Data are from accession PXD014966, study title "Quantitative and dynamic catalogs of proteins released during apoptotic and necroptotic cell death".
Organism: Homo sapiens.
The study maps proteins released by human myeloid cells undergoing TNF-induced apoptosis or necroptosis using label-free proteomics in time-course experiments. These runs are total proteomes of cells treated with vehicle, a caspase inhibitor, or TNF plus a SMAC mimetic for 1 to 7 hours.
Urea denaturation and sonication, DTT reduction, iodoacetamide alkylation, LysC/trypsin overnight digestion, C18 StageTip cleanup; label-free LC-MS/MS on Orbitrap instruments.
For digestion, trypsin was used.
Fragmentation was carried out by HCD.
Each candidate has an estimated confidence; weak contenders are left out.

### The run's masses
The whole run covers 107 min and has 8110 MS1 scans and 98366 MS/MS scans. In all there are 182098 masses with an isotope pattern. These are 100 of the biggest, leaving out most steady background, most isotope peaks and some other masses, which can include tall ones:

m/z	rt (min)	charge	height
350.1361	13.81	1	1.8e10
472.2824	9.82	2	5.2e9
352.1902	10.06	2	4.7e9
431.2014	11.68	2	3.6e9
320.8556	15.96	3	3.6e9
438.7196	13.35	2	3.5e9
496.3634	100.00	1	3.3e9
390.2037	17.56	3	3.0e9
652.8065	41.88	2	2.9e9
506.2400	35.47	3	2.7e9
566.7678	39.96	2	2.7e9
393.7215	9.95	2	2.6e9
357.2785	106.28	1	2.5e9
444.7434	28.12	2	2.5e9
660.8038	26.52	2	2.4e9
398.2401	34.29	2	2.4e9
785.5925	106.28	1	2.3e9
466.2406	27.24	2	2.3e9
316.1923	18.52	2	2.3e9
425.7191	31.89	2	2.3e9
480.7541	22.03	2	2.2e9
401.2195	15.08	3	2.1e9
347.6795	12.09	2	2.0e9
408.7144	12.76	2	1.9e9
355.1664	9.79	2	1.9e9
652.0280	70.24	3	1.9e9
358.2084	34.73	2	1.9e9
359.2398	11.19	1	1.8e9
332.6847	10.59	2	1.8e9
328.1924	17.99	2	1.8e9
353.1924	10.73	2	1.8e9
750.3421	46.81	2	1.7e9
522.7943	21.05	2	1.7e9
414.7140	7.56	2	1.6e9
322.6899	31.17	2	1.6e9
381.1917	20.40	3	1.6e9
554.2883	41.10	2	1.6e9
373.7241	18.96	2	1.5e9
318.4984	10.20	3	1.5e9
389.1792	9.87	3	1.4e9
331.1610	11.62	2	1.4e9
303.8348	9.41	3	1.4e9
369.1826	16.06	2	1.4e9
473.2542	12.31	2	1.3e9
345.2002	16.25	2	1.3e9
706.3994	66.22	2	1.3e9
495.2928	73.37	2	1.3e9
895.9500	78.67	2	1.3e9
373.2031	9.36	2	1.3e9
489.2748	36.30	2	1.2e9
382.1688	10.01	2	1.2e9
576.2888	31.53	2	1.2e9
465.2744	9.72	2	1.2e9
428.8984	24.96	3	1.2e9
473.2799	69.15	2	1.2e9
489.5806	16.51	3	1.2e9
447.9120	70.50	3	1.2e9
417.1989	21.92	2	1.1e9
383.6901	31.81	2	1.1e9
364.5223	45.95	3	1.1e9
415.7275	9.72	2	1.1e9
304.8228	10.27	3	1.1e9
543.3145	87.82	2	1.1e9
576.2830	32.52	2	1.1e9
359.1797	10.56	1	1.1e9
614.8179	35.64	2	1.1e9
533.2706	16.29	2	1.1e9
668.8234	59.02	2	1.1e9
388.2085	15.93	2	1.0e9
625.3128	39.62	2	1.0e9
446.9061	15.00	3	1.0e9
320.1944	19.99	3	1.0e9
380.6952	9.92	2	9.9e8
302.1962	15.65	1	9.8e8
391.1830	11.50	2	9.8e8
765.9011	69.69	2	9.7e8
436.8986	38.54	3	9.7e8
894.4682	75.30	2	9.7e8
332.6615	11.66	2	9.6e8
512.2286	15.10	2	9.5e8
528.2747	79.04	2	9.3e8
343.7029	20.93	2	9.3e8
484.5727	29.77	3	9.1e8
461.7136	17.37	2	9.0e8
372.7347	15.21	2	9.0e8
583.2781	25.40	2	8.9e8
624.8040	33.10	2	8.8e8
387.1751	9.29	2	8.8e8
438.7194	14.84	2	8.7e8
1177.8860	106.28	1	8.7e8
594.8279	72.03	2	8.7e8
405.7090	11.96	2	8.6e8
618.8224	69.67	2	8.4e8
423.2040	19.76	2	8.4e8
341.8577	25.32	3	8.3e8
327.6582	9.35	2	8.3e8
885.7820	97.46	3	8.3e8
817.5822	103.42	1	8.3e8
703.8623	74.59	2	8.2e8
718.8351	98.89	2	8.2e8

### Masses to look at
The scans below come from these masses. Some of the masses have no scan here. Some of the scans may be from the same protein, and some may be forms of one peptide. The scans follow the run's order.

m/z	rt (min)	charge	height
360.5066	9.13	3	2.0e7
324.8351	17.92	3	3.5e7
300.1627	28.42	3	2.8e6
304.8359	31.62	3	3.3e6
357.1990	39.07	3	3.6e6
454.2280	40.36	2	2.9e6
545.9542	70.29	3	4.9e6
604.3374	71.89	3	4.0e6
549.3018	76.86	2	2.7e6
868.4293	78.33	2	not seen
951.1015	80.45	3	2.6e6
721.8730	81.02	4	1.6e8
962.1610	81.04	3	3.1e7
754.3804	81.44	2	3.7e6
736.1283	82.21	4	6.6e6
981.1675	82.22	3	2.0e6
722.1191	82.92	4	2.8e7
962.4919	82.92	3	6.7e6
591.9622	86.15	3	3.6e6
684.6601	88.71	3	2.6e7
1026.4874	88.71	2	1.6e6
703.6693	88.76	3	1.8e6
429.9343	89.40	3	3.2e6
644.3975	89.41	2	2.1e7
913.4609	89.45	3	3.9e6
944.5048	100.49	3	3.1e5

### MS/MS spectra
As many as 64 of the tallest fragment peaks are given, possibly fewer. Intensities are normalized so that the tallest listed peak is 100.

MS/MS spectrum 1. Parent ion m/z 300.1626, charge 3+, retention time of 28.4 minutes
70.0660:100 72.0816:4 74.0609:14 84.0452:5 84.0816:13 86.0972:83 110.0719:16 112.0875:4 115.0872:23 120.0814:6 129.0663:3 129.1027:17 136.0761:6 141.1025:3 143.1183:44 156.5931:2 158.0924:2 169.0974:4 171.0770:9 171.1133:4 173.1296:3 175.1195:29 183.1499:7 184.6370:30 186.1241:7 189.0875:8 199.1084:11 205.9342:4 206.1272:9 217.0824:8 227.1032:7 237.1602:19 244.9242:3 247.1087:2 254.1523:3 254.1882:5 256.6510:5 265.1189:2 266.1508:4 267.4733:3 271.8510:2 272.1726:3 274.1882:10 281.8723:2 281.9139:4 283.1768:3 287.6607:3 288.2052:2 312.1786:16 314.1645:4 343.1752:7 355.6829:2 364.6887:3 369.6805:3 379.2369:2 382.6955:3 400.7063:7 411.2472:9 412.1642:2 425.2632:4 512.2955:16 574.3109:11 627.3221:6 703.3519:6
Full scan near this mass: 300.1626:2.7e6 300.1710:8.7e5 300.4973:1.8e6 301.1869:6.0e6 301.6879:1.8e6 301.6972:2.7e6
What it could be:
1. GLTDSIHR (prob. 99%)
From: Leukocyte surface antigen CD53 (CD53, P19397)
Fragment assignments: 175.1195 [y(1)] | 312.1786 [y(2)] | 156.5931 [y(2)(2+)] | 425.2632 [y(3)] | 512.2955 [y(4)] | 256.6510 [y(4)(2+)] | 627.3221 [y(5)] | 314.1645 [y(5)(2+)] | 364.6887 [y(6)(2+)] | 171.1133 [b(2)] | 158.0924 [y(1)-NH3] | 355.6829 [y(6)-H2O(2+)] | 254.1523 [b(3)-H2O] | 143.1183 [a(2)] | 74.0609 [imm. T] | 86.0972 [imm. L/I] | 110.0719 [imm. H] | 112.0875 [imm. R-NH3]

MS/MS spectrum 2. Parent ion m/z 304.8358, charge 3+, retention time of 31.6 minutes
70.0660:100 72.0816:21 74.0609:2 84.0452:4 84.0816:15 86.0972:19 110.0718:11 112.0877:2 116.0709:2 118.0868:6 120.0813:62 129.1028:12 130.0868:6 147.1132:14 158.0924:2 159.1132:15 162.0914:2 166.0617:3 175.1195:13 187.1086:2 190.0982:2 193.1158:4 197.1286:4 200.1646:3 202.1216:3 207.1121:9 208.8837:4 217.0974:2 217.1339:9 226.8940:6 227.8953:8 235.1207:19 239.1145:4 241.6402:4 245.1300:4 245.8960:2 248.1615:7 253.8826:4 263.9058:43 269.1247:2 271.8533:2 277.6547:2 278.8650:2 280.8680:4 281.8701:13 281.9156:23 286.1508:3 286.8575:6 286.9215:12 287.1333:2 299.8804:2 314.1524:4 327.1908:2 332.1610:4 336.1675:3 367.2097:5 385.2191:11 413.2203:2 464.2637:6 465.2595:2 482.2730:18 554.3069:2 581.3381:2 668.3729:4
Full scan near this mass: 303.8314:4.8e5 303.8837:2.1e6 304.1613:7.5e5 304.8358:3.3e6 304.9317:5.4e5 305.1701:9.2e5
What it could be:
1. PFSVPHTK (prob. 99%)
From: Transcriptional adapter 3 (TADA3, O75528)
Fragment assignments: 147.1132 [y(1)] | 74.0609 [y(1)(2+)] | 248.1615 [y(2)] | 385.2191 [y(3)] | 193.1158 [y(3)(2+)] | 482.2730 [y(4)] | 241.6402 [y(4)(2+)] | 581.3381 [y(5)] | 668.3729 [y(6)] | 245.1300 [b(2)] | 332.1610 [b(3)] | 129.1028 [y(1)-H2O] | 130.0868 [y(1)-NH3] | 116.0709 [y(2)-NH3(2+)] | 367.2097 [y(3)-H2O] | 464.2637 [y(4)-H2O] | 314.1524 [b(3)-H2O] | 413.2203 [b(4)-H2O] | 217.1339 [a(2)] | 159.1132 [internal-SV-CO] | 187.1086 [internal-SV] | 197.1286 [internal-VP] | 235.1207 [internal-PH] | 239.1145 [internal-HT] | 336.1675 [internal-PHT] | 70.0660 [imm. P] | 72.0816 [imm. V] | 84.0816 [imm. K-NH3] | 110.0718 [imm. H] | 120.0813 [imm. F]

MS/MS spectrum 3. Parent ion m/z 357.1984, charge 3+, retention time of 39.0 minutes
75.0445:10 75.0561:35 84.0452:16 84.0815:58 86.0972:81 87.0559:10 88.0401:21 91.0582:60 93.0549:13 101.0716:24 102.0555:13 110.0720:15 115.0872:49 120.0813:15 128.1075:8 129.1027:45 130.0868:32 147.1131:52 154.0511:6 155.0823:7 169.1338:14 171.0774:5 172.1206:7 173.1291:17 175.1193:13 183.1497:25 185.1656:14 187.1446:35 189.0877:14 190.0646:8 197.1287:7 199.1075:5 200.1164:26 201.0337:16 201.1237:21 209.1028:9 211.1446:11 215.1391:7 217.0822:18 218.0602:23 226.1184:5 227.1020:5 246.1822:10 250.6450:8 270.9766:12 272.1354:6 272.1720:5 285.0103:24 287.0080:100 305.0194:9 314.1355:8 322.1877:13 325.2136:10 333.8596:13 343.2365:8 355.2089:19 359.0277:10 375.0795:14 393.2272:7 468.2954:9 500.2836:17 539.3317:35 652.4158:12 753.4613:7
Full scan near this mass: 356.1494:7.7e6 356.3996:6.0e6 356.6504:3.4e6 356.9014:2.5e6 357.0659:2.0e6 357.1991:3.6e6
What it could be:
1. GC[+57.0215]VTIAIHAK (prob. 99%)
From: UPF0235 protein C15orf40 (C15orf40, Q8WUR7)
Fragment assignments: 147.1131 [y(1)] | 355.2089 [y(3)] | 468.2954 [y(4)] | 539.3317 [y(5)] | 652.4158 [y(6)] | 753.4613 [y(7)] | 218.0602 [b(2)] | 129.1027 [y(1)-H2O] | 130.0868 [y(1)-NH3] | 201.1237 [y(2)-NH3] | 190.0646 [a(2)] | 322.1877 [internal-AIH] | 393.2272 [internal-AIHA] | 84.0815 [imm. K-NH3] | 86.0972 [imm. L/I] | 110.0720 [imm. H]

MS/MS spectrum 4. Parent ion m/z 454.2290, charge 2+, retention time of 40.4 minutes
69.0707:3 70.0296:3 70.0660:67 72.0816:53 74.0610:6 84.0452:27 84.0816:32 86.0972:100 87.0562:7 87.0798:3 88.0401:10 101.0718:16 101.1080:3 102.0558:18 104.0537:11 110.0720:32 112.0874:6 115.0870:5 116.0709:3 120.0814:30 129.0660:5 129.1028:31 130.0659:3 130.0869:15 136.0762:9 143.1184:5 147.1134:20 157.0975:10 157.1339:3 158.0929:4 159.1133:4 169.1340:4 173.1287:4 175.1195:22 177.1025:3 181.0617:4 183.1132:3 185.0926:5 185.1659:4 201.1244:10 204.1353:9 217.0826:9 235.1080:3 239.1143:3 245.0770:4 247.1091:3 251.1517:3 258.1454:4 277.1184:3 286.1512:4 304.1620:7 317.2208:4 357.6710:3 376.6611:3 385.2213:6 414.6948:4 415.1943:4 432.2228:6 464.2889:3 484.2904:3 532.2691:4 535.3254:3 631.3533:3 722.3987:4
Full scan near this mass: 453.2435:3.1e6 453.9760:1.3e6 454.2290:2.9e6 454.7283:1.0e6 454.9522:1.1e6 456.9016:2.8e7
What it could be:
1. DEQAFLGK (prob. 99%)
From: Consortin (CNST, Q6PJW8)
Fragment assignments: 147.1134 [y(1)] | 204.1353 [y(2)] | 317.2208 [y(3)] | 464.2889 [y(4)] | 535.3254 [y(5)] | 245.0770 [b(2)] | 129.1028 [y(1)-H2O] | 130.0869 [y(1)-NH3] | 88.0401 [a(1)] | 217.0826 [a(2)] | 84.0452 [imm. E-H2O] | 84.0816 [imm. K-NH3] | 86.0972 [imm. L/I] | 101.0718 [imm. Q] | 101.1080 [imm. K] | 102.0558 [imm. E] | 120.0814 [imm. F]

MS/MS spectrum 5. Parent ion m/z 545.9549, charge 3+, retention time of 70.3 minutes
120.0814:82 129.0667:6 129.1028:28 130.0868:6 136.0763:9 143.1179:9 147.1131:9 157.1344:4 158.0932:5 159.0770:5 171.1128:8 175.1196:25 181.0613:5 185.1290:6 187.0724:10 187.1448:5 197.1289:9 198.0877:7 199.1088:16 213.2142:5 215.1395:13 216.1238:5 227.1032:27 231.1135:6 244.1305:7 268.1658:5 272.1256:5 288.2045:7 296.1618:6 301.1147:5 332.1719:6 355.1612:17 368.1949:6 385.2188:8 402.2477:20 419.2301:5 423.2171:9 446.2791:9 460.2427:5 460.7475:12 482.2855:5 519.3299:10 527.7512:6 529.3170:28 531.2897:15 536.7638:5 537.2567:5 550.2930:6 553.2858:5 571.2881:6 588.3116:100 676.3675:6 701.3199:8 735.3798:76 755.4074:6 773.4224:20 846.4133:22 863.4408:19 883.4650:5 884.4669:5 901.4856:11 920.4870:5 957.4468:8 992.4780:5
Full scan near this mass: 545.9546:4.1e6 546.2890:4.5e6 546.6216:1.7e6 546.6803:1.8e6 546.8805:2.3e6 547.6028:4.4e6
What it could be:
1. KFGLTPEQFGENLR (prob. 99%)
From: Transcription elongation factor SPT6 (SUPT6H, Q7KZ85)
Fragment assignments: 175.1196 [y(1)] | 288.2045 [y(2)] | 402.2477 [y(3)] | 531.2897 [y(4)] | 588.3116 [y(5)] | 735.3798 [y(6)] | 368.1949 [y(6)(2+)] | 863.4408 [y(7)] | 992.4780 [y(8)] | 446.2791 [b(4)] | 773.4224 [b(7)] | 901.4856 [b(8)] | 553.2858 [b(10)(2+)] | 158.0932 [y(1)-NH3] | 385.2188 [y(3)-NH3] | 571.2881 [y(5)-NH3] | 846.4133 [y(7)-NH3] | 423.2171 [y(7)-H2O(2+)] | 536.7638 [y(9)-NH3(2+)] | 529.3170 [b(5)-H2O] | 755.4074 [b(7)-H2O] | 883.4650 [b(8)-H2O] | 143.1179 [internal-GL-CO] | 159.0770 [internal-GE-CO] | 171.1128 [internal-GL] | 187.0724 [internal-GE] | 187.1448 [internal-LT-CO] | 197.1289 [internal-LT-H2O] | 199.1088 [internal-TP] | 215.1395 [internal-LT] | 227.1032 [internal-PE] | 301.1147 [internal-GEN] | 355.1612 [internal-PEQ] | 419.2301 [internal-FGLT] | 120.0814 [imm. F] | 884.4669 [b(8)-H2O isotope]

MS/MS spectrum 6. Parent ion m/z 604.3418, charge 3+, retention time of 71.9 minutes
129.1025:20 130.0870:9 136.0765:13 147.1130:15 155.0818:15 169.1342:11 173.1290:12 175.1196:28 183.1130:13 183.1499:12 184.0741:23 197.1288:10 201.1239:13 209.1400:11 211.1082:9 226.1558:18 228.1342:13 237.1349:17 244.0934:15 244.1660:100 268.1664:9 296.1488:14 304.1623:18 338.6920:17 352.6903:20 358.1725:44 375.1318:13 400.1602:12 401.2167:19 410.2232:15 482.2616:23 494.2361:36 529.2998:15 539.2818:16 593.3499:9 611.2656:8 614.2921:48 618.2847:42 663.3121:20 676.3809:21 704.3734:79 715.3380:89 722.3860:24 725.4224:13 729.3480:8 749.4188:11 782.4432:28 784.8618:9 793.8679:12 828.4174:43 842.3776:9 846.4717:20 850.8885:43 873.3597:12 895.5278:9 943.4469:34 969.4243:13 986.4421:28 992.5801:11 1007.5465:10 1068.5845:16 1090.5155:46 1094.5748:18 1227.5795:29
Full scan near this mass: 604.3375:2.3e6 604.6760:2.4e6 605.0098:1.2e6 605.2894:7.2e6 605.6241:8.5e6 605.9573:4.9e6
What it could be:
1. EPERPLPPLGPVAVDPK (prob. 99%)
From: UPF0235 protein C15orf40 (C15orf40, Q8WUR7)
Fragment assignments: 147.1130 [y(1)] | 244.1660 [y(2)] | 529.2998 [y(5)] | 725.4224 [y(7)] | 782.4432 [y(8)] | 895.5278 [y(9)] | 992.5801 [y(10)] | 722.3860 [b(6)] | 410.2232 [b(7)(2+)] | 129.1025 [y(1)-H2O] | 130.0870 [y(1)-NH3] | 226.1558 [y(2)-H2O] | 593.3499 [y(12)-NH3(2+)] | 494.2361 [b(4)-H2O] | 296.1488 [b(5)-H2O(2+)] | 704.3734 [b(6)-H2O] | 352.6903 [b(6)-H2O(2+)] | 401.2167 [b(7)-H2O(2+)] | 1068.5845 [b(10)-H2O] | 268.1664 [internal-PLG] | 482.2616 [internal-PVAVD]
Apparently also in the isolation window: INEMVHFDLPGQEER [z=3] - 175.1196 [y(1)] | 228.1342 [b(2)] | 304.1623 [y(2)] | 618.2847 [y(5)] | 715.3380 [y(6)] | 943.4469 [y(8)] | 986.4421 [b(8)] | 1090.5155 [y(9)] | 1227.5795 [y(10)]

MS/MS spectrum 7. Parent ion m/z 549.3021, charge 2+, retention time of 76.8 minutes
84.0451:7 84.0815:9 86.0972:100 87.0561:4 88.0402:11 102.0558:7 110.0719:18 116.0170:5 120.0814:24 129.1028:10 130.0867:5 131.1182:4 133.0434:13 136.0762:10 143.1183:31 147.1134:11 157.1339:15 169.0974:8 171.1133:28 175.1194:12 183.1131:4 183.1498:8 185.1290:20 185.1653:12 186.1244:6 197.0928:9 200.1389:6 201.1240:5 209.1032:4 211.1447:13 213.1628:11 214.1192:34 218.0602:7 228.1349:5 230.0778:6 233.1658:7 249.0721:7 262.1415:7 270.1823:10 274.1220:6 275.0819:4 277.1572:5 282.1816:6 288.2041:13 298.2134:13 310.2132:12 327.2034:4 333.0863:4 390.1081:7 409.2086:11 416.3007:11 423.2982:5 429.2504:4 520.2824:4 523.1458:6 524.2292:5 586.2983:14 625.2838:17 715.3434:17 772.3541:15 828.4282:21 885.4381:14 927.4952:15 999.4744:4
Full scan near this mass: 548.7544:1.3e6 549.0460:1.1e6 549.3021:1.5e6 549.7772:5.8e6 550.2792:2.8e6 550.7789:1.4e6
What it could be:
1. AVVLEYFTR (prob. 99%)
From: Ribonuclease P protein subunit p29 (POP4, O95707)
Fragment assignments: 175.1194 [y(1)] | 586.2983 [y(4)] | 715.3434 [y(5)] | 828.4282 [y(6)] | 927.4952 [y(7)] | 171.1133 [b(2)] | 270.1823 [b(3)] | 143.1183 [a(2)] | 84.0451 [imm. E-H2O] | 86.0972 [imm. L/I] | 102.0558 [imm. E] | 120.0814 [imm. F] | 136.0762 [imm. Y]
Apparently also in the isolation window: VNLFTDFDK [z=2] - 147.1134 [y(1)] | 214.1192 [b(2)] | 262.1415 [y(2)] | 327.2034 [b(3)] | 409.2086 [y(3)] | 625.2838 [y(5)] | 772.3541 [y(6)] | 885.4381 [y(7)] | 999.4744 [y(8)]

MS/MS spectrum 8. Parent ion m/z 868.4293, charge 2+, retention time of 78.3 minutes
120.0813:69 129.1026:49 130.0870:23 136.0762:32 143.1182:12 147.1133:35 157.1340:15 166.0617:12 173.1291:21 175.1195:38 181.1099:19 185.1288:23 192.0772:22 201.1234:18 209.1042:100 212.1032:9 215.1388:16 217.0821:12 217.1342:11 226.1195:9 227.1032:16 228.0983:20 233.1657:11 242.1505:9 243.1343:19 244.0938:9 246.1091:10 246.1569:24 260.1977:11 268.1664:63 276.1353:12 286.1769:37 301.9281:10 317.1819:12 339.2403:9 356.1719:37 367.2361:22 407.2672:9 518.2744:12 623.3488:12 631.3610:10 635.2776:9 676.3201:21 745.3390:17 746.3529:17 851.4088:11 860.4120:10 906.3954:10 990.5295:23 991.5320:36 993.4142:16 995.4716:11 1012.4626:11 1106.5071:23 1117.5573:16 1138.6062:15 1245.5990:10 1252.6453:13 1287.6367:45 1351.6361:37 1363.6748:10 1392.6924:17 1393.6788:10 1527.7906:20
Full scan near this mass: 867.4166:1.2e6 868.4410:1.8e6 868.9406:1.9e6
What it could be:
1. AHFQNFPN[+0.9840]GVTDFIK (prob. 50%)
2. AHFQN[+0.9840]FPNGVTDFIK (prob. 30%)
3. AHFQNFPNGVTDFIK picked at isotope +1 (prob. 15%)
From: Transportin-1 (TNPO1, Q92973)
Fragment assignments, assuming the first: 147.1133 [y(1)] | 260.1977 [y(2)] | 407.2672 [y(3)] | 623.3488 [y(5)] | 209.1042 [b(2)] | 356.1719 [b(3)] | 745.3390 [b(6)] | 129.1026 [y(1)-H2O] | 130.0870 [y(1)-NH3] | 1363.6748 [y(12)-NH3] | 181.1099 [a(2)] | 120.0813 [imm. F]

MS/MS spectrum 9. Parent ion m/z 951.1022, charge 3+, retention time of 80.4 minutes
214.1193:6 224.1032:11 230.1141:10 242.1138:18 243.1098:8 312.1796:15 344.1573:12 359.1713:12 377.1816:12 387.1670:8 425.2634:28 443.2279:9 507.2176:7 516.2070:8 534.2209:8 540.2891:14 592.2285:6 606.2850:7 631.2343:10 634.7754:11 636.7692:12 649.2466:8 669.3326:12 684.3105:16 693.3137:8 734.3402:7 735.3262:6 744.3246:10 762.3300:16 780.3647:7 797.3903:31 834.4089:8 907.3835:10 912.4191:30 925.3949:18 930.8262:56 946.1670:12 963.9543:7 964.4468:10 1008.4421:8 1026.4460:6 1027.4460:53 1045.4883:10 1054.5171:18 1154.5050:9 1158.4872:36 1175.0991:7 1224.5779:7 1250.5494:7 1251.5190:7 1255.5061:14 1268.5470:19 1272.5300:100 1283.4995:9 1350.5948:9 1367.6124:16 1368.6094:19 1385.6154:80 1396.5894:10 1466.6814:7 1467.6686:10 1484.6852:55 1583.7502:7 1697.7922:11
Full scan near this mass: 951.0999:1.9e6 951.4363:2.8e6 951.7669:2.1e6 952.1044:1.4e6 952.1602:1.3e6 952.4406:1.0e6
What it could be:
1. GPSYEDLYTQNVVINMDDQEDLHR (prob. 95%)
From: General transcription factor IIE subunit 1 (GTF2E1, P29083)
Fragment assignments: 312.1796 [y(2)] | 425.2634 [y(3)] | 540.2891 [y(4)] | 669.3326 [y(5)] | 797.3903 [y(6)] | 912.4191 [y(7)] | 1027.4460 [y(8)] | 1158.4872 [y(9)] | 1272.5300 [y(10)] | 636.7692 [y(10)(2+)] | 1385.6154 [y(11)] | 693.3137 [y(11)(2+)] | 1484.6852 [y(12)] | 1583.7502 [y(13)] | 1697.7922 [y(14)] | 963.9543 [y(16)(2+)] | 1045.4883 [y(17)(2+)] | 242.1138 [b(3)] | 534.2209 [b(5)] | 649.2466 [b(6)] | 762.3300 [b(7)] | 925.3949 [b(8)] | 1026.4460 [b(9)] | 1154.5050 [b(10)] | 1268.5470 [b(11)] | 1367.6124 [b(12)] | 1466.6814 [b(13)] | 780.3647 [y(6)-NH3] | 1255.5061 [y(10)-NH3] | 684.3105 [y(11)-H2O(2+)] | 1467.6686 [y(12)-NH3] | 224.1032 [b(3)-H2O] | 387.1670 [b(4)-H2O] | 516.2070 [b(5)-H2O] | 631.2343 [b(6)-H2O] | 744.3246 [b(7)-H2O] | 907.3835 [b(8)-H2O] | 1008.4421 [b(9)-H2O] | 1251.5190 [b(11)-NH3] | 1350.5948 [b(12)-NH3] | 214.1193 [a(3)] | 734.3402 [a(7)] | 230.1141 [internal-TQ] | 243.1098 [internal-QN] | 344.1573 [internal-TQN] | 443.2279 [internal-TQNV] | 507.2176 [internal-YTQN] | 592.2285 [internal-PSYED] | 1368.6094 [b(12) isotope]

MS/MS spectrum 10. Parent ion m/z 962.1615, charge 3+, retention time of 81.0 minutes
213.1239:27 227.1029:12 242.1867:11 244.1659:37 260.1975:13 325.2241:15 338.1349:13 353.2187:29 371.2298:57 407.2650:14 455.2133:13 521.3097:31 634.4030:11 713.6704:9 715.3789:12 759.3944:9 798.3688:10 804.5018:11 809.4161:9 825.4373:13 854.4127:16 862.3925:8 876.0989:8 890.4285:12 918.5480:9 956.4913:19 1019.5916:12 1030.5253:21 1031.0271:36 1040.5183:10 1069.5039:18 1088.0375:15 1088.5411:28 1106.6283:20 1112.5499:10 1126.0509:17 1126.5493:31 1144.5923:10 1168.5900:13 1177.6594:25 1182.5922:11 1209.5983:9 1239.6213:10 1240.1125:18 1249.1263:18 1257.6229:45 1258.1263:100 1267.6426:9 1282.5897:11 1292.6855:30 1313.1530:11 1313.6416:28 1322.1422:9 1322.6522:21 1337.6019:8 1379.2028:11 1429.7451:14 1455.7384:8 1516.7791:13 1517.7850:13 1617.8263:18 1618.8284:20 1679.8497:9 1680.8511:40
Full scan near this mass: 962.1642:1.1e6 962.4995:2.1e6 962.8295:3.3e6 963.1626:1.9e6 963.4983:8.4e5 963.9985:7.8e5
What it could be:
1. KIEPELDGSAQVTSHDASTNGLINFIK (prob. 99%)
From: Glucose-6-phosphate isomerase (GPI, P06744)
Fragment assignments: 260.1975 [y(2)] | 407.2650 [y(3)] | 521.3097 [y(4)] | 634.4030 [y(5)] | 804.5018 [y(7)] | 918.5480 [y(8)] | 1019.5916 [y(9)] | 1106.6283 [y(10)] | 1177.6594 [y(11)] | 1292.6855 [y(12)] | 1429.7451 [y(13)] | 715.3789 [y(13)(2+)] | 1516.7791 [y(14)] | 1617.8263 [y(15)] | 809.4161 [y(15)(2+)] | 1030.5253 [y(20)(2+)] | 1088.0375 [y(21)(2+)] | 1144.5923 [y(22)(2+)] | 1257.6229 [y(24)(2+)] | 1322.1422 [y(25)(2+)] | 242.1867 [b(2)] | 371.2298 [b(3)] | 825.4373 [b(7)] | 1040.5183 [b(10)] | 1168.5900 [b(11)] | 1267.6426 [b(12)] | 1455.7384 [b(14)] | 854.4127 [b(16)(2+)] | 1069.5039 [b(21)(2+)] | 1126.0509 [b(22)(2+)] | 1182.5922 [b(23)(2+)] | 1239.6213 [b(24)(2+)] | 1313.1530 [b(25)(2+)] | 1249.1263 [y(24)-NH3(2+)] | 1313.6416 [y(25)-NH3(2+)] | 353.2187 [b(3)-H2O] | 956.4913 [p-NH3(3+)] | 227.1029 [internal-EP] | 455.2133 [internal-PELD] | 1031.0271 [y(20)(2+) isotope] | 1088.5411 [y(21)(2+) isotope] | 1126.5493 [b(22)(2+) isotope] | 1240.1125 [b(24)(2+) isotope] | 1258.1263 [y(24)(2+) isotope] | 1322.6522 [y(25)(2+) isotope] | 1517.7850 [y(14) isotope] | 1618.8284 [y(15) isotope]

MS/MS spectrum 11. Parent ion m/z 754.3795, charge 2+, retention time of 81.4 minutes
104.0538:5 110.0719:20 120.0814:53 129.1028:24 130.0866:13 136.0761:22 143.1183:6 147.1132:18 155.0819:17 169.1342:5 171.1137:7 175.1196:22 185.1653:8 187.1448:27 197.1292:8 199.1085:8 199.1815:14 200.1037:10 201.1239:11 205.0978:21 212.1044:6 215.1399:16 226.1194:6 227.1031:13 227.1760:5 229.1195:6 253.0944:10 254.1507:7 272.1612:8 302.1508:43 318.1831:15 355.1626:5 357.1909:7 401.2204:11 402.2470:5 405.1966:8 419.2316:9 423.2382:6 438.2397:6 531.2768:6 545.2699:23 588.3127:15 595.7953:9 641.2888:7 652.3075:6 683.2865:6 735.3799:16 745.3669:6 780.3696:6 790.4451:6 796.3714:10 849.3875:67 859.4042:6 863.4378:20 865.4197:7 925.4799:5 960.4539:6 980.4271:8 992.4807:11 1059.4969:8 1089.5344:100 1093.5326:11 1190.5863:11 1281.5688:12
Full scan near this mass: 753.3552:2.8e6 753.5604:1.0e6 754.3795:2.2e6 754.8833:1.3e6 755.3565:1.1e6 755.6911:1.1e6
Relative to scan 5, the neutral mass is about 128.10 Da lighter. Recurring here: that scan's y(1), y(3), y(5), y(6), y(7) and y(8). Shifted by that mass: scan 5's b(4) to 318.1831 (b(3) here).
What it could be:
1. FGLTPEQFGENLR (prob. 99%)
From: Transcription elongation factor SPT6 (SUPT6H, Q7KZ85)
Fragment assignments: 175.1196 [y(1)] | 402.2470 [y(3)] | 588.3127 [y(5)] | 735.3799 [y(6)] | 863.4378 [y(7)] | 992.4807 [y(8)] | 1089.5344 [y(9)] | 545.2699 [y(9)(2+)] | 1190.5863 [y(10)] | 595.7953 [y(10)(2+)] | 205.0978 [b(2)] | 318.1831 [b(3)] | 419.2316 [b(4)] | 401.2204 [b(4)-H2O] | 960.4539 [b(9)-NH3] | 254.1507 [internal-GLT-H2O] | 272.1612 [internal-GLT] | 355.1626 [internal-PEQ] | 120.0814 [imm. F]

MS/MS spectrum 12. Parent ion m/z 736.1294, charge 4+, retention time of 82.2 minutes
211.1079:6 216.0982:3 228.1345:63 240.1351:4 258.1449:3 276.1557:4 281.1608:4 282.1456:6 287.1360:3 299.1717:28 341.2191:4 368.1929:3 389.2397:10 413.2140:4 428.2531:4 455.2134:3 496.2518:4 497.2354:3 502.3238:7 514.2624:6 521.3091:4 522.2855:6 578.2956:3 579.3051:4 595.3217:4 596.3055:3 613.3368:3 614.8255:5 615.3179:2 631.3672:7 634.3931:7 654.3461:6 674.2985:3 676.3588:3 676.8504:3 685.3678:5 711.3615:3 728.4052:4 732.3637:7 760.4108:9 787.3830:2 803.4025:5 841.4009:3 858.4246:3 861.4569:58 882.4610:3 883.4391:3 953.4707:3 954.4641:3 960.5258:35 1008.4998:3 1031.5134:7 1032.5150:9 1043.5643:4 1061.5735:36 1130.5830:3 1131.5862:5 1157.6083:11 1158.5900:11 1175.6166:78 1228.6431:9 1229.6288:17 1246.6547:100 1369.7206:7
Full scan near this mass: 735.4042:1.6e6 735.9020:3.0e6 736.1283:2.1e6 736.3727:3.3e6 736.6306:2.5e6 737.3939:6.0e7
What it could be:
1. [+57.0215]-KIEPELDGSAQVTSHDASTNGLINFIK (prob. 35%)
From: Glucose-6-phosphate isomerase (GPI, P06744), if the peptide is right
Fragment assignments: 521.3091 [y(4)] | 634.3931 [y(5)] | 428.2531 [b(3)] | 654.3461 [b(5)] | 882.4610 [b(7)] | 1008.4998 [b(9)-H2O]

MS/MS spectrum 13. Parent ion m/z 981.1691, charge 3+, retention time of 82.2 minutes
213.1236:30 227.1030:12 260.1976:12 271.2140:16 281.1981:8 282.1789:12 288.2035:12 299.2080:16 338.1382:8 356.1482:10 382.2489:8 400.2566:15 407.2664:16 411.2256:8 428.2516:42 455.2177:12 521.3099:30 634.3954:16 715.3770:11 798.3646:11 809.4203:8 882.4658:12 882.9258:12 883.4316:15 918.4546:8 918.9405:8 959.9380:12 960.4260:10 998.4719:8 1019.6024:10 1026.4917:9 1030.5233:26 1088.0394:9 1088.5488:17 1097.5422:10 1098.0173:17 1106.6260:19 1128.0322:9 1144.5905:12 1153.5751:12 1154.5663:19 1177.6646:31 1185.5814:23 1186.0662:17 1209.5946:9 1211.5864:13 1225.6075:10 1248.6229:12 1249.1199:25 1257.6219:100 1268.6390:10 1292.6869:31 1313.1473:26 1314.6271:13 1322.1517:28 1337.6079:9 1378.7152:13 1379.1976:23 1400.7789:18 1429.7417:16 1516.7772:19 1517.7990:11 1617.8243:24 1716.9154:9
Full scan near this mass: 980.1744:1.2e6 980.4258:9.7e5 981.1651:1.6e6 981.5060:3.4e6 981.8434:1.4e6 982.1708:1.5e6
Relative to scan 10, the neutral mass is about 57.02 Da heavier. The peaks in common include that scan's y(14), y(15), y(15)(2+), y(20)(2+), y(21)(2+), y(22)(2+), y(24)(2+) and y(25)(2+). Shifted by that mass: that scan's b(2) to 299.2080, b(3) to 428.2516, b(7) to 882.4658, b(10) to 1097.5422, b(11) to 1225.6075.
What it could be:
1. [+57.0215]-KIEPELDGSAQVTSHDASTNGLINFIK (prob. 75%)
From: Glucose-6-phosphate isomerase (GPI, P06744), if the peptide is right
Fragment assignments: 260.1976 [y(2)] | 407.2664 [y(3)] | 521.3099 [y(4)] | 634.3954 [y(5)] | 1019.6024 [y(9)] | 1106.6260 [y(10)] | 1177.6646 [y(11)] | 1292.6869 [y(12)] | 1429.7417 [y(13)] | 715.3770 [y(13)(2+)] | 1516.7772 [y(14)] | 1617.8243 [y(15)] | 809.4203 [y(15)(2+)] | 1716.9154 [y(16)] | 1030.5233 [y(20)(2+)] | 1088.0394 [y(21)(2+)] | 1144.5905 [y(22)(2+)] | 1257.6219 [y(24)(2+)] | 1322.1517 [y(25)(2+)] | 299.2080 [b(2)] | 428.2516 [b(3)] | 882.4658 [b(7)] | 1097.5422 [b(10)] | 1225.6075 [b(11)] | 882.9258 [b(16)(2+)] | 918.4546 [b(17)(2+)] | 1098.0173 [b(21)(2+)] | 1154.5663 [b(22)(2+)] | 1248.6229 [y(24)-H2O(2+)] | 1249.1199 [y(24)-NH3(2+)] | 1313.1473 [y(25)-H2O(2+)] | 281.1981 [b(2)-H2O] | 282.1789 [b(2)-NH3] | 411.2256 [b(3)-NH3] | 271.2140 [a(2)] | 400.2566 [a(3)] | 227.1030 [internal-EP] | 338.1382 [internal-EPE-H2O] | 356.1482 [internal-EPE] | 455.2177 [internal-PELD] | 883.4316 [b(16)(2+) isotope] | 1088.5488 [y(21)(2+) isotope]

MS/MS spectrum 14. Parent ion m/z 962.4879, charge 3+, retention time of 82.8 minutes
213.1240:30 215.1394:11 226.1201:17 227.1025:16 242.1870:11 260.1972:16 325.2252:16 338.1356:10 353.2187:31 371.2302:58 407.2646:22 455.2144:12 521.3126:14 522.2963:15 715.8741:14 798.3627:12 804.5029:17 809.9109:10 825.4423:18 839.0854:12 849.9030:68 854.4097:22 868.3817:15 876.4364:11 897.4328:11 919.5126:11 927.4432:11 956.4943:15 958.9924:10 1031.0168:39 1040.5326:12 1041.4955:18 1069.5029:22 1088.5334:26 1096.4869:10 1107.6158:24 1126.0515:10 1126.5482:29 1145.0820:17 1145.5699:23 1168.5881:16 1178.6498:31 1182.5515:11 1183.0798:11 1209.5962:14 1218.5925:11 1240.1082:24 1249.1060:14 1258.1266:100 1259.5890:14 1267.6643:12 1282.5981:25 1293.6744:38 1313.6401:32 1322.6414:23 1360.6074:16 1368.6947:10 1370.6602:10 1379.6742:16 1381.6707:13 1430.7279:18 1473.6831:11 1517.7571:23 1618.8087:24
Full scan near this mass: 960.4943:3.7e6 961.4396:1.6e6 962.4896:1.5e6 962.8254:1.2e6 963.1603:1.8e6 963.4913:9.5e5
Compared with scan 10, the neutral mass is about 0.98 Da heavier. Recurring here: scan 10's b(10), b(11), b(12), b(16)(2+), y(2), y(3), y(4) and y(7). Moved by the same mass, divided by the ion's charge: that scan's b(22)(2+) to 1126.5482, b(23)(2+) to 1183.0798, b(24)(2+) to 1240.1082, b(25)(2+) to 1313.6401, y(8) to 919.5126.
What it could be:
1. KIEPELDGSAQVTSHDASTN[+0.9840]GLINFIK (prob. 98%)
From: Glucose-6-phosphate isomerase (GPI, P06744)
Fragment assignments: 260.1972 [y(2)] | 407.2646 [y(3)] | 521.3126 [y(4)] | 804.5029 [y(7)] | 919.5126 [y(8)] | 1107.6158 [y(10)] | 1178.6498 [y(11)] | 1293.6744 [y(12)] | 1430.7279 [y(13)] | 715.8741 [y(13)(2+)] | 1517.7571 [y(14)] | 1618.8087 [y(15)] | 809.9109 [y(15)(2+)] | 958.9924 [y(18)(2+)] | 1031.0168 [y(20)(2+)] | 1088.5334 [y(21)(2+)] | 1145.0820 [y(22)(2+)] | 1209.5962 [y(23)(2+)] | 1258.1266 [y(24)(2+)] | 839.0854 [y(24)(3+)] | 1322.6414 [y(25)(2+)] | 242.1870 [b(2)] | 371.2302 [b(3)] | 825.4423 [b(7)] | 1040.5326 [b(10)] | 1168.5881 [b(11)] | 1267.6643 [b(12)] | 1368.6947 [b(13)] | 854.4097 [b(16)(2+)] | 1041.4955 [b(20)(2+)] | 1126.5482 [b(22)(2+)] | 1183.0798 [b(23)(2+)] | 1240.1082 [b(24)(2+)] | 1313.6401 [b(25)(2+)] | 1249.1060 [y(24)-H2O(2+)] | 1370.6602 [y(26)-NH3(2+)] | 353.2187 [b(3)-H2O] | 956.4943 [p-H2O(3+)] | 227.1025 [internal-EP] | 455.2144 [internal-PELD]

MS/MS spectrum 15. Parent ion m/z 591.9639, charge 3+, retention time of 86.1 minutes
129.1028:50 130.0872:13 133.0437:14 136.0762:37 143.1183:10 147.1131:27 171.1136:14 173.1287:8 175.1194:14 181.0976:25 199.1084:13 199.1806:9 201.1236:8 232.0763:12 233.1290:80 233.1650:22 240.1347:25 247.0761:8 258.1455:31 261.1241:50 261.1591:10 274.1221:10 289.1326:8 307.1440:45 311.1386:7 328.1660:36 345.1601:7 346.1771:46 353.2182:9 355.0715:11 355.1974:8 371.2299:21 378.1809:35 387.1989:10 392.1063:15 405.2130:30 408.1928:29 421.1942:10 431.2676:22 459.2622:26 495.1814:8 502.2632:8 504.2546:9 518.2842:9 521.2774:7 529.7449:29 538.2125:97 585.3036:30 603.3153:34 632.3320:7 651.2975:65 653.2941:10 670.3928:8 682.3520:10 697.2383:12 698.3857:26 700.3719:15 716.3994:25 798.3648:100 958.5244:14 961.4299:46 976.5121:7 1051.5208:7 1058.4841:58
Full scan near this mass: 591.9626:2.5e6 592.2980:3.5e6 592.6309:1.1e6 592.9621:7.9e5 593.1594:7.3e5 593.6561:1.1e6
What it could be:
1. EKPTFIPYFIC[+57.0215]AC[+57.0215]K (prob. 99%)
From: Transcription elongation factor SPT6 (SUPT6H, Q7KZ85)
Fragment assignments: 147.1131 [y(1)] | 307.1440 [y(2)] | 378.1809 [y(3)] | 538.2125 [y(4)] | 651.2975 [y(5)] | 798.3648 [y(6)] | 961.4299 [y(7)] | 1058.4841 [y(8)] | 529.7449 [y(8)(2+)] | 258.1455 [b(2)] | 355.1974 [b(3)] | 603.3153 [b(5)] | 716.3994 [b(6)] | 976.5121 [b(8)] | 129.1028 [y(1)-H2O] | 130.0872 [y(1)-NH3] | 289.1326 [y(2)-H2O] | 240.1347 [b(2)-H2O] | 585.3036 [b(5)-H2O] | 698.3857 [b(6)-H2O] | 171.1136 [internal-PT-CO] | 181.0976 [internal-PT-H2O] | 199.1084 [internal-PT] | 232.0763 [internal-C[+57.0215]A] | 233.1290 [internal-PY-CO] | 233.1650 [internal-FI-CO] | 261.1241 [internal-PY] | 261.1591 [internal-FI] | 274.1221 [internal-IC[+57.0215]] | 311.1386 [internal-YF] | 328.1660 [internal-PTF-H2O] | 345.1601 [internal-IC[+57.0215]A] | 346.1771 [internal-PTF] | 392.1063 [internal-C[+57.0215]AC[+57.0215]] | 408.1928 [internal-PYF] | 421.1942 [internal-FIC[+57.0215]] | 459.2622 [internal-PTFI] | 521.2774 [internal-FIPY] | 133.0437 [imm. C(cam)] | 136.0762 [imm. Y]

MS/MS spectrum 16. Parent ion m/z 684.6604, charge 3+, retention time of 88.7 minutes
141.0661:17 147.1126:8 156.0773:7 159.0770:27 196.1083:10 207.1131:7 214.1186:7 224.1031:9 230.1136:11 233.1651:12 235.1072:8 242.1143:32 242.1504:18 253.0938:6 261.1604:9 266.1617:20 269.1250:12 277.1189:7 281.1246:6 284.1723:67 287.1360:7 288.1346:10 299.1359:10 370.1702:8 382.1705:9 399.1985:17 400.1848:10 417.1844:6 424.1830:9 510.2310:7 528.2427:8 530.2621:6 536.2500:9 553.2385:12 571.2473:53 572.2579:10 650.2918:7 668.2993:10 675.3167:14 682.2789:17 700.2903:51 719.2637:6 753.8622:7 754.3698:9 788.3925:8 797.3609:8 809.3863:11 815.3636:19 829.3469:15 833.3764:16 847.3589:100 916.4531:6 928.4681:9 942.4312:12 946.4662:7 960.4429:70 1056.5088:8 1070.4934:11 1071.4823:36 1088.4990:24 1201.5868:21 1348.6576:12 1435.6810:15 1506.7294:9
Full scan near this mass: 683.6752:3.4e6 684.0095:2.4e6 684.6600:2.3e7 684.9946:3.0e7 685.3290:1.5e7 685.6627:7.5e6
What it could be:
1. GTTGTQASFLQLFEGDDHK (prob. 99%)
From: Adenylosuccinate lyase (ADSL, P30566)
Fragment assignments: 147.1126 [y(1)] | 284.1723 [y(2)] | 399.1985 [y(3)] | 571.2473 [y(5)] | 700.2903 [y(6)] | 847.3589 [y(7)] | 424.1830 [y(7)(2+)] | 960.4429 [y(8)] | 1088.4990 [y(9)] | 1201.5868 [y(10)] | 1348.6576 [y(11)] | 1435.6810 [y(12)] | 1506.7294 [y(13)] | 753.8622 [y(13)(2+)] | 159.0770 [b(2)] | 266.1617 [y(2)-H2O] | 382.1705 [y(3)-NH3] | 553.2385 [y(5)-H2O] | 277.1189 [y(5)-H2O(2+)] | 682.2789 [y(6)-H2O] | 829.3469 [y(7)-H2O] | 942.4312 [y(8)-H2O] | 1070.4934 [y(9)-H2O] | 1071.4823 [y(9)-NH3] | 809.3863 [y(14)-NH3(2+)] | 141.0661 [b(2)-H2O] | 242.1143 [b(3)-H2O] | 299.1359 [b(4)-H2O] | 400.1848 [b(5)-H2O] | 528.2427 [b(6)-H2O] | 833.3764 [b(9)-H2O] | 946.4662 [b(10)-H2O] | 207.1131 [internal-SF-CO] | 230.1136 [internal-TQ] | 233.1651 [internal-FL-CO] | 235.1072 [internal-SF] | 242.1504 [internal-LQ] | 253.0938 [internal-DH] | 261.1604 [internal-FL] | 269.1250 [internal-GTQ-H2O] | 287.1360 [internal-GTQ] | 754.3698 [y(13)(2+) isotope]

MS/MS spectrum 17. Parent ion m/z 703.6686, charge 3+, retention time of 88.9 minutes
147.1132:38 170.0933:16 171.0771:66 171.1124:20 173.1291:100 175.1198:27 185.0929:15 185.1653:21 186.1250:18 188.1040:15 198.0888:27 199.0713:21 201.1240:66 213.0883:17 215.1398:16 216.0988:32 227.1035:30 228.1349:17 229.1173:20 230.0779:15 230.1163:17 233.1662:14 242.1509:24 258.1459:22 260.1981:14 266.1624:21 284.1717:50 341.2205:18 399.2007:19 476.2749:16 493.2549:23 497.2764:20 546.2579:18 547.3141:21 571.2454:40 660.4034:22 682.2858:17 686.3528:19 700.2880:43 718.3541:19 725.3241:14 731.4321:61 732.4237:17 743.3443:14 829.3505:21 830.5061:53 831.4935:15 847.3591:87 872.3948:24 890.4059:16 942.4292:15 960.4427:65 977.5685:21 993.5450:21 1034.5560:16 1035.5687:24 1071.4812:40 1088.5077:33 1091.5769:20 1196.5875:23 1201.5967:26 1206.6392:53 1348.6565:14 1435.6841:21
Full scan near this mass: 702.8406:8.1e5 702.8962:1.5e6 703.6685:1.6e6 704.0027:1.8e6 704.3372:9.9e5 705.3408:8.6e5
Relative to scan 16, this peptide measures about 57.02 Da heavier. Recurring here: scan 16's y(5), y(6), y(7), y(8), y(9), y(10), y(11) and y(12). Moved by the same mass: scan 16's b(2) to 216.0988.
What it could be:
1. [+57.0215]-GTTGTQASFLQLFEGDDHK (prob. 70%)
From: Adenylosuccinate lyase (ADSL, P30566), if the peptide is right
Fragment assignments: 147.1132 [y(1)] | 284.1717 [y(2)] | 399.2007 [y(3)] | 571.2454 [y(5)] | 700.2880 [y(6)] | 847.3591 [y(7)] | 960.4427 [y(8)] | 1088.5077 [y(9)] | 1201.5967 [y(10)] | 1348.6565 [y(11)] | 1435.6841 [y(12)] | 718.3541 [y(12)(2+)] | 216.0988 [b(2)] | 266.1624 [y(2)-H2O] | 682.2858 [y(6)-H2O] | 829.3505 [y(7)-H2O] | 942.4292 [y(8)-H2O] | 1071.4812 [y(9)-NH3] | 198.0888 [b(2)-H2O] | 743.3443 [b(8)-H2O] | 890.4059 [b(9)-H2O] | 188.1040 [a(2)]

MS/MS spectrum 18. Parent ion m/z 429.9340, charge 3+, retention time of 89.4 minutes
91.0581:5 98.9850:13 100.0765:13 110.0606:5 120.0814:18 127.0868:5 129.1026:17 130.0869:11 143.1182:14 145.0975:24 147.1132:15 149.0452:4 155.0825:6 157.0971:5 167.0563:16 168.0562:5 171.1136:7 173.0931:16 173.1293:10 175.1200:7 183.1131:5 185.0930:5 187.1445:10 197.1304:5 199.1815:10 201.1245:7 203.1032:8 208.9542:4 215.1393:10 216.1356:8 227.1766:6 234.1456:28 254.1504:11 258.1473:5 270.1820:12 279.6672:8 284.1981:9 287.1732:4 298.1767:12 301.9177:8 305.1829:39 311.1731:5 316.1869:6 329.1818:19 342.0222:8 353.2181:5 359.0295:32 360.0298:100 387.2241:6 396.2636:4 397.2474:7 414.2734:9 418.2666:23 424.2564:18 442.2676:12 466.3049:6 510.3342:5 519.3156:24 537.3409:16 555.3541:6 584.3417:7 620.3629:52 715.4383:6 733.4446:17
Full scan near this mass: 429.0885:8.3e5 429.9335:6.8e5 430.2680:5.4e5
What it could be:
1. ATVGILITTIASK (prob. 99%)
From: Transportin-1 (TNPO1, Q92973)
Fragment assignments: 147.1132 [y(1)] | 234.1456 [y(2)] | 305.1829 [y(3)] | 418.2666 [y(4)] | 519.3156 [y(5)] | 620.3629 [y(6)] | 733.4446 [y(7)] | 173.0931 [b(2)] | 329.1818 [b(4)] | 442.2676 [b(5)] | 555.3541 [b(6)] | 129.1026 [y(1)-H2O] | 130.0869 [y(1)-NH3] | 216.1356 [y(2)-H2O] | 287.1732 [y(3)-H2O] | 201.1245 [y(4)-NH3(2+)] | 715.4383 [y(7)-H2O] | 155.0825 [b(2)-H2O] | 254.1504 [b(3)-H2O] | 311.1731 [b(4)-H2O] | 537.3409 [b(6)-H2O] | 145.0975 [a(2)] | 414.2734 [a(5)] | 424.2564 [p-NH3(3+)] | 143.1182 [internal-GI-CO] | 157.0971 [internal-VG] | 171.1136 [internal-GI] | 185.0930 [internal-TT-H2O] | 187.1445 [internal-IT-CO] | 197.1304 [internal-IT-H2O] | 199.1815 [internal-IL-CO] | 203.1032 [internal-TT] | 215.1393 [internal-IT] | 227.1766 [internal-IL] | 258.1473 [internal-TVG] | 270.1820 [internal-VGI] | 284.1981 [internal-GIL] | 298.1767 [internal-ITT-H2O] | 316.1869 [internal-ITT] | 387.2241 [internal-TTIA]

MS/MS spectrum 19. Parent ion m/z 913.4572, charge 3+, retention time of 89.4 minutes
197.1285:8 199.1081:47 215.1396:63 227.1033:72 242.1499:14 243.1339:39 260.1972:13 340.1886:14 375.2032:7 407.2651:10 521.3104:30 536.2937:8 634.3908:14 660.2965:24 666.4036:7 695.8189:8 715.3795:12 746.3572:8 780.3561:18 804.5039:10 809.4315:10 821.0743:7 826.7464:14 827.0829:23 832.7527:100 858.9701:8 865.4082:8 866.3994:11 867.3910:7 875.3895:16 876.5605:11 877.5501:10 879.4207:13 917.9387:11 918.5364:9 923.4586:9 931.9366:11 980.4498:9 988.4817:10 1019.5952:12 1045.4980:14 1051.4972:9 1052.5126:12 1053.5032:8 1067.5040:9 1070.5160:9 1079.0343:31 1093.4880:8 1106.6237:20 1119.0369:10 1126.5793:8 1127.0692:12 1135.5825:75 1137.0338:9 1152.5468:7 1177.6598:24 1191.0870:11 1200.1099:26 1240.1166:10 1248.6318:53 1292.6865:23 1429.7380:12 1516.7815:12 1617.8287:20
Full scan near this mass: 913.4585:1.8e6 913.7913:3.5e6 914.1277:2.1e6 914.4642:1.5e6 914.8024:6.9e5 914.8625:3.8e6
Compared with scan 10, this peptide measures about 146.11 Da lighter. The peaks in common include that scan's y(9), y(10), y(11), y(12), y(13), y(13)(2+), y(14) and y(15).
What it could be:
1. IEPELD[-18.0106]GSAQVTSHDASTNGLINFIK (prob. 65%)
2. IEPELDGS[-18.0106]AQVTSHDASTNGLINFIK (prob. 20%)
The doubt is over which residue is modified.
From: Glucose-6-phosphate isomerase (GPI, P06744)
Fragment assignments, assuming the first: 260.1972 [y(2)] | 407.2651 [y(3)] | 521.3104 [y(4)] | 634.3908 [y(5)] | 804.5039 [y(7)] | 918.5364 [y(8)] | 1019.5952 [y(9)] | 1106.6237 [y(10)] | 1177.6598 [y(11)] | 1292.6865 [y(12)] | 1429.7380 [y(13)] | 715.3795 [y(13)(2+)] | 1516.7815 [y(14)] | 1617.8287 [y(15)] | 1079.0343 [y(21)(2+)] | 1135.5825 [y(22)(2+)] | 1200.1099 [y(23)(2+)] | 1248.6318 [y(24)(2+)] | 832.7527 [y(24)(3+)] | 243.1339 [b(2)] | 340.1886 [b(3)] | 1070.5160 [y(21)-NH3(2+)] | 1126.5793 [y(22)-H2O(2+)] | 1127.0692 [y(22)-NH3(2+)] | 1191.0870 [y(23)-H2O(2+)] | 1240.1166 [y(24)-NH3(2+)] | 215.1396 [a(2)] | 199.1081 [internal-EP-CO] | 227.1033 [internal-EP] | 375.2032 [internal-INF]

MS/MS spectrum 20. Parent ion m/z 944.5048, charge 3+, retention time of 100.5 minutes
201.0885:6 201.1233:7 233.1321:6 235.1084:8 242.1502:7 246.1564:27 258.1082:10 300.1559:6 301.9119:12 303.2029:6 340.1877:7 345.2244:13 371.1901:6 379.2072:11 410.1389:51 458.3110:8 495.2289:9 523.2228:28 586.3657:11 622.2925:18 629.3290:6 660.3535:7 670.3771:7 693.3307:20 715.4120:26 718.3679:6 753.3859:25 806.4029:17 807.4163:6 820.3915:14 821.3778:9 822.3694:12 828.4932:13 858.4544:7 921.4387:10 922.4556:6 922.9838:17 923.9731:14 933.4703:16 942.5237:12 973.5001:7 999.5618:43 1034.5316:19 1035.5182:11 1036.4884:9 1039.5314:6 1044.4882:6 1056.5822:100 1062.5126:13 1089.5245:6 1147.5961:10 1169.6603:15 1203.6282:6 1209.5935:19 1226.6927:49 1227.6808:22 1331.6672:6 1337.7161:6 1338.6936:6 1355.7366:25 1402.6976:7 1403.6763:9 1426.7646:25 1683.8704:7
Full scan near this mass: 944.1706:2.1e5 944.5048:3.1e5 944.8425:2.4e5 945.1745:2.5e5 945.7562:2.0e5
What it could be:
1. DFM[+15.9949]IVALDLLSGLAEGLGGNIEQLVAR picked at isotope +1 (prob. 99%)
From: Transportin-1 (TNPO1, Q92973)
Fragment assignments: 246.1564 [y(2)] | 345.2244 [y(3)] | 458.3110 [y(4)] | 586.3657 [y(5)] | 715.4120 [y(6)] | 828.4932 [y(7)] | 942.5237 [y(8)] | 999.5618 [y(9)] | 1056.5822 [y(10)] | 1169.6603 [y(11)] | 1226.6927 [y(12)] | 1355.7366 [y(13)] | 1426.7646 [y(14)] | 410.1389 [b(3)] | 523.2228 [b(4)] | 622.2925 [b(5)] | 693.3307 [b(6)] | 806.4029 [b(7)] | 921.4387 [b(8)] | 1034.5316 [b(9)] | 1147.5961 [b(10)] | 1337.7161 [y(13)-H2O] | 1338.6936 [y(13)-NH3] | 629.3290 [b(6)-CH4SO] | 235.1084 [a(2)] | 495.2289 [a(4)] | 201.0885 [internal-AE] | 201.1233 [internal-LS] | 242.1502 [internal-QL] | 258.1082 [internal-EQ] | 300.1559 [internal-ALD] | 371.1901 [internal-IEQ]

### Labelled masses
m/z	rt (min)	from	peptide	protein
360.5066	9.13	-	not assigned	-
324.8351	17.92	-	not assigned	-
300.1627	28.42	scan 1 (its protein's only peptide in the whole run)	GLTDSIHR	CD53 (rests on one peptide)
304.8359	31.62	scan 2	PFSVPHTK	TADA3
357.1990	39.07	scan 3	GC[+57.0215]VTIAIHAK	C15orf40
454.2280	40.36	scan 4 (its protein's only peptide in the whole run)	DEQAFLGK	CNST (rests on one peptide)
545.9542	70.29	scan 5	KFGLTPEQFGENLR	SUPT6H
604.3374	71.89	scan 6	EPERPLPPLGPVAVDPK	C15orf40
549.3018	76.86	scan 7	AVVLEYFTR	POP4
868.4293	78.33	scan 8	AHFQNFPN[+0.9840]GVTDFIK (modification uncertain)	TNPO1
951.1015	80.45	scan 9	GPSYEDLYTQNVVINMDDQEDLHR	GTF2E1
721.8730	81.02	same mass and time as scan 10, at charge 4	KIEPELDGSAQVTSHDASTNGLINFIK	GPI
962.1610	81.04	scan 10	KIEPELDGSAQVTSHDASTNGLINFIK	GPI
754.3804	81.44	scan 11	FGLTPEQFGENLR	SUPT6H
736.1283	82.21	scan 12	[+57.0215]-KIEPELDGSAQVTSHDASTNGLINFIK (only a guess)	GPI, if the peptide is right
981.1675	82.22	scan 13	[+57.0215]-KIEPELDGSAQVTSHDASTNGLINFIK (uncertain)	GPI, if the peptide is right
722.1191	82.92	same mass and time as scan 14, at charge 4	KIEPELDGSAQVTSHDASTN[+0.9840]GLINFIK	GPI
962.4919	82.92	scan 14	KIEPELDGSAQVTSHDASTN[+0.9840]GLINFIK	GPI
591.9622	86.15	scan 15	EKPTFIPYFIC[+57.0215]AC[+57.0215]K	SUPT6H
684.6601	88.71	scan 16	GTTGTQASFLQLFEGDDHK	ADSL
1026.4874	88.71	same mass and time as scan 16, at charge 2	GTTGTQASFLQLFEGDDHK	ADSL
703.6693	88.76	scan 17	[+57.0215]-GTTGTQASFLQLFEGDDHK (uncertain)	ADSL, if the peptide is right
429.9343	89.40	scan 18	ATVGILITTIASK	TNPO1
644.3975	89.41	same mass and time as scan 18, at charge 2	ATVGILITTIASK	TNPO1
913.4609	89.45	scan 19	IEPELD[-18.0106]GSAQVTSHDASTNGLINFIK (site uncertain)	GPI
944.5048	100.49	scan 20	DFM[+15.9949]IVALDLLSGLAEGLGGNIEQLVAR picked at isotope +1	TNPO1

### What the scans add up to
- Scans 3 and 6: 2 peptides of UPF0235 protein C15orf40 (C15orf40, Q8WUR7). These scans cover residues 44-70 of its 153 residues.
- Scans 5, 11 and 15: 3 peptides of Transcription elongation factor SPT6 (SUPT6H, Q7KZ85). These scans cover residues 538-551 and 1453-1466 of its 1726 residues.
- Scans 8, 18 and 20: 3 peptides of Transportin-1 (TNPO1, Q92973). These scans cover residues 86-100, 116-128 and 647-673 of its 898 residues.
- Scans 10, 14 and 19: 2 peptides of Glucose-6-phosphate isomerase (GPI, P06744). These scans cover residues 524-550 of its 558 residues. Scans 12 and 13 may belong here too.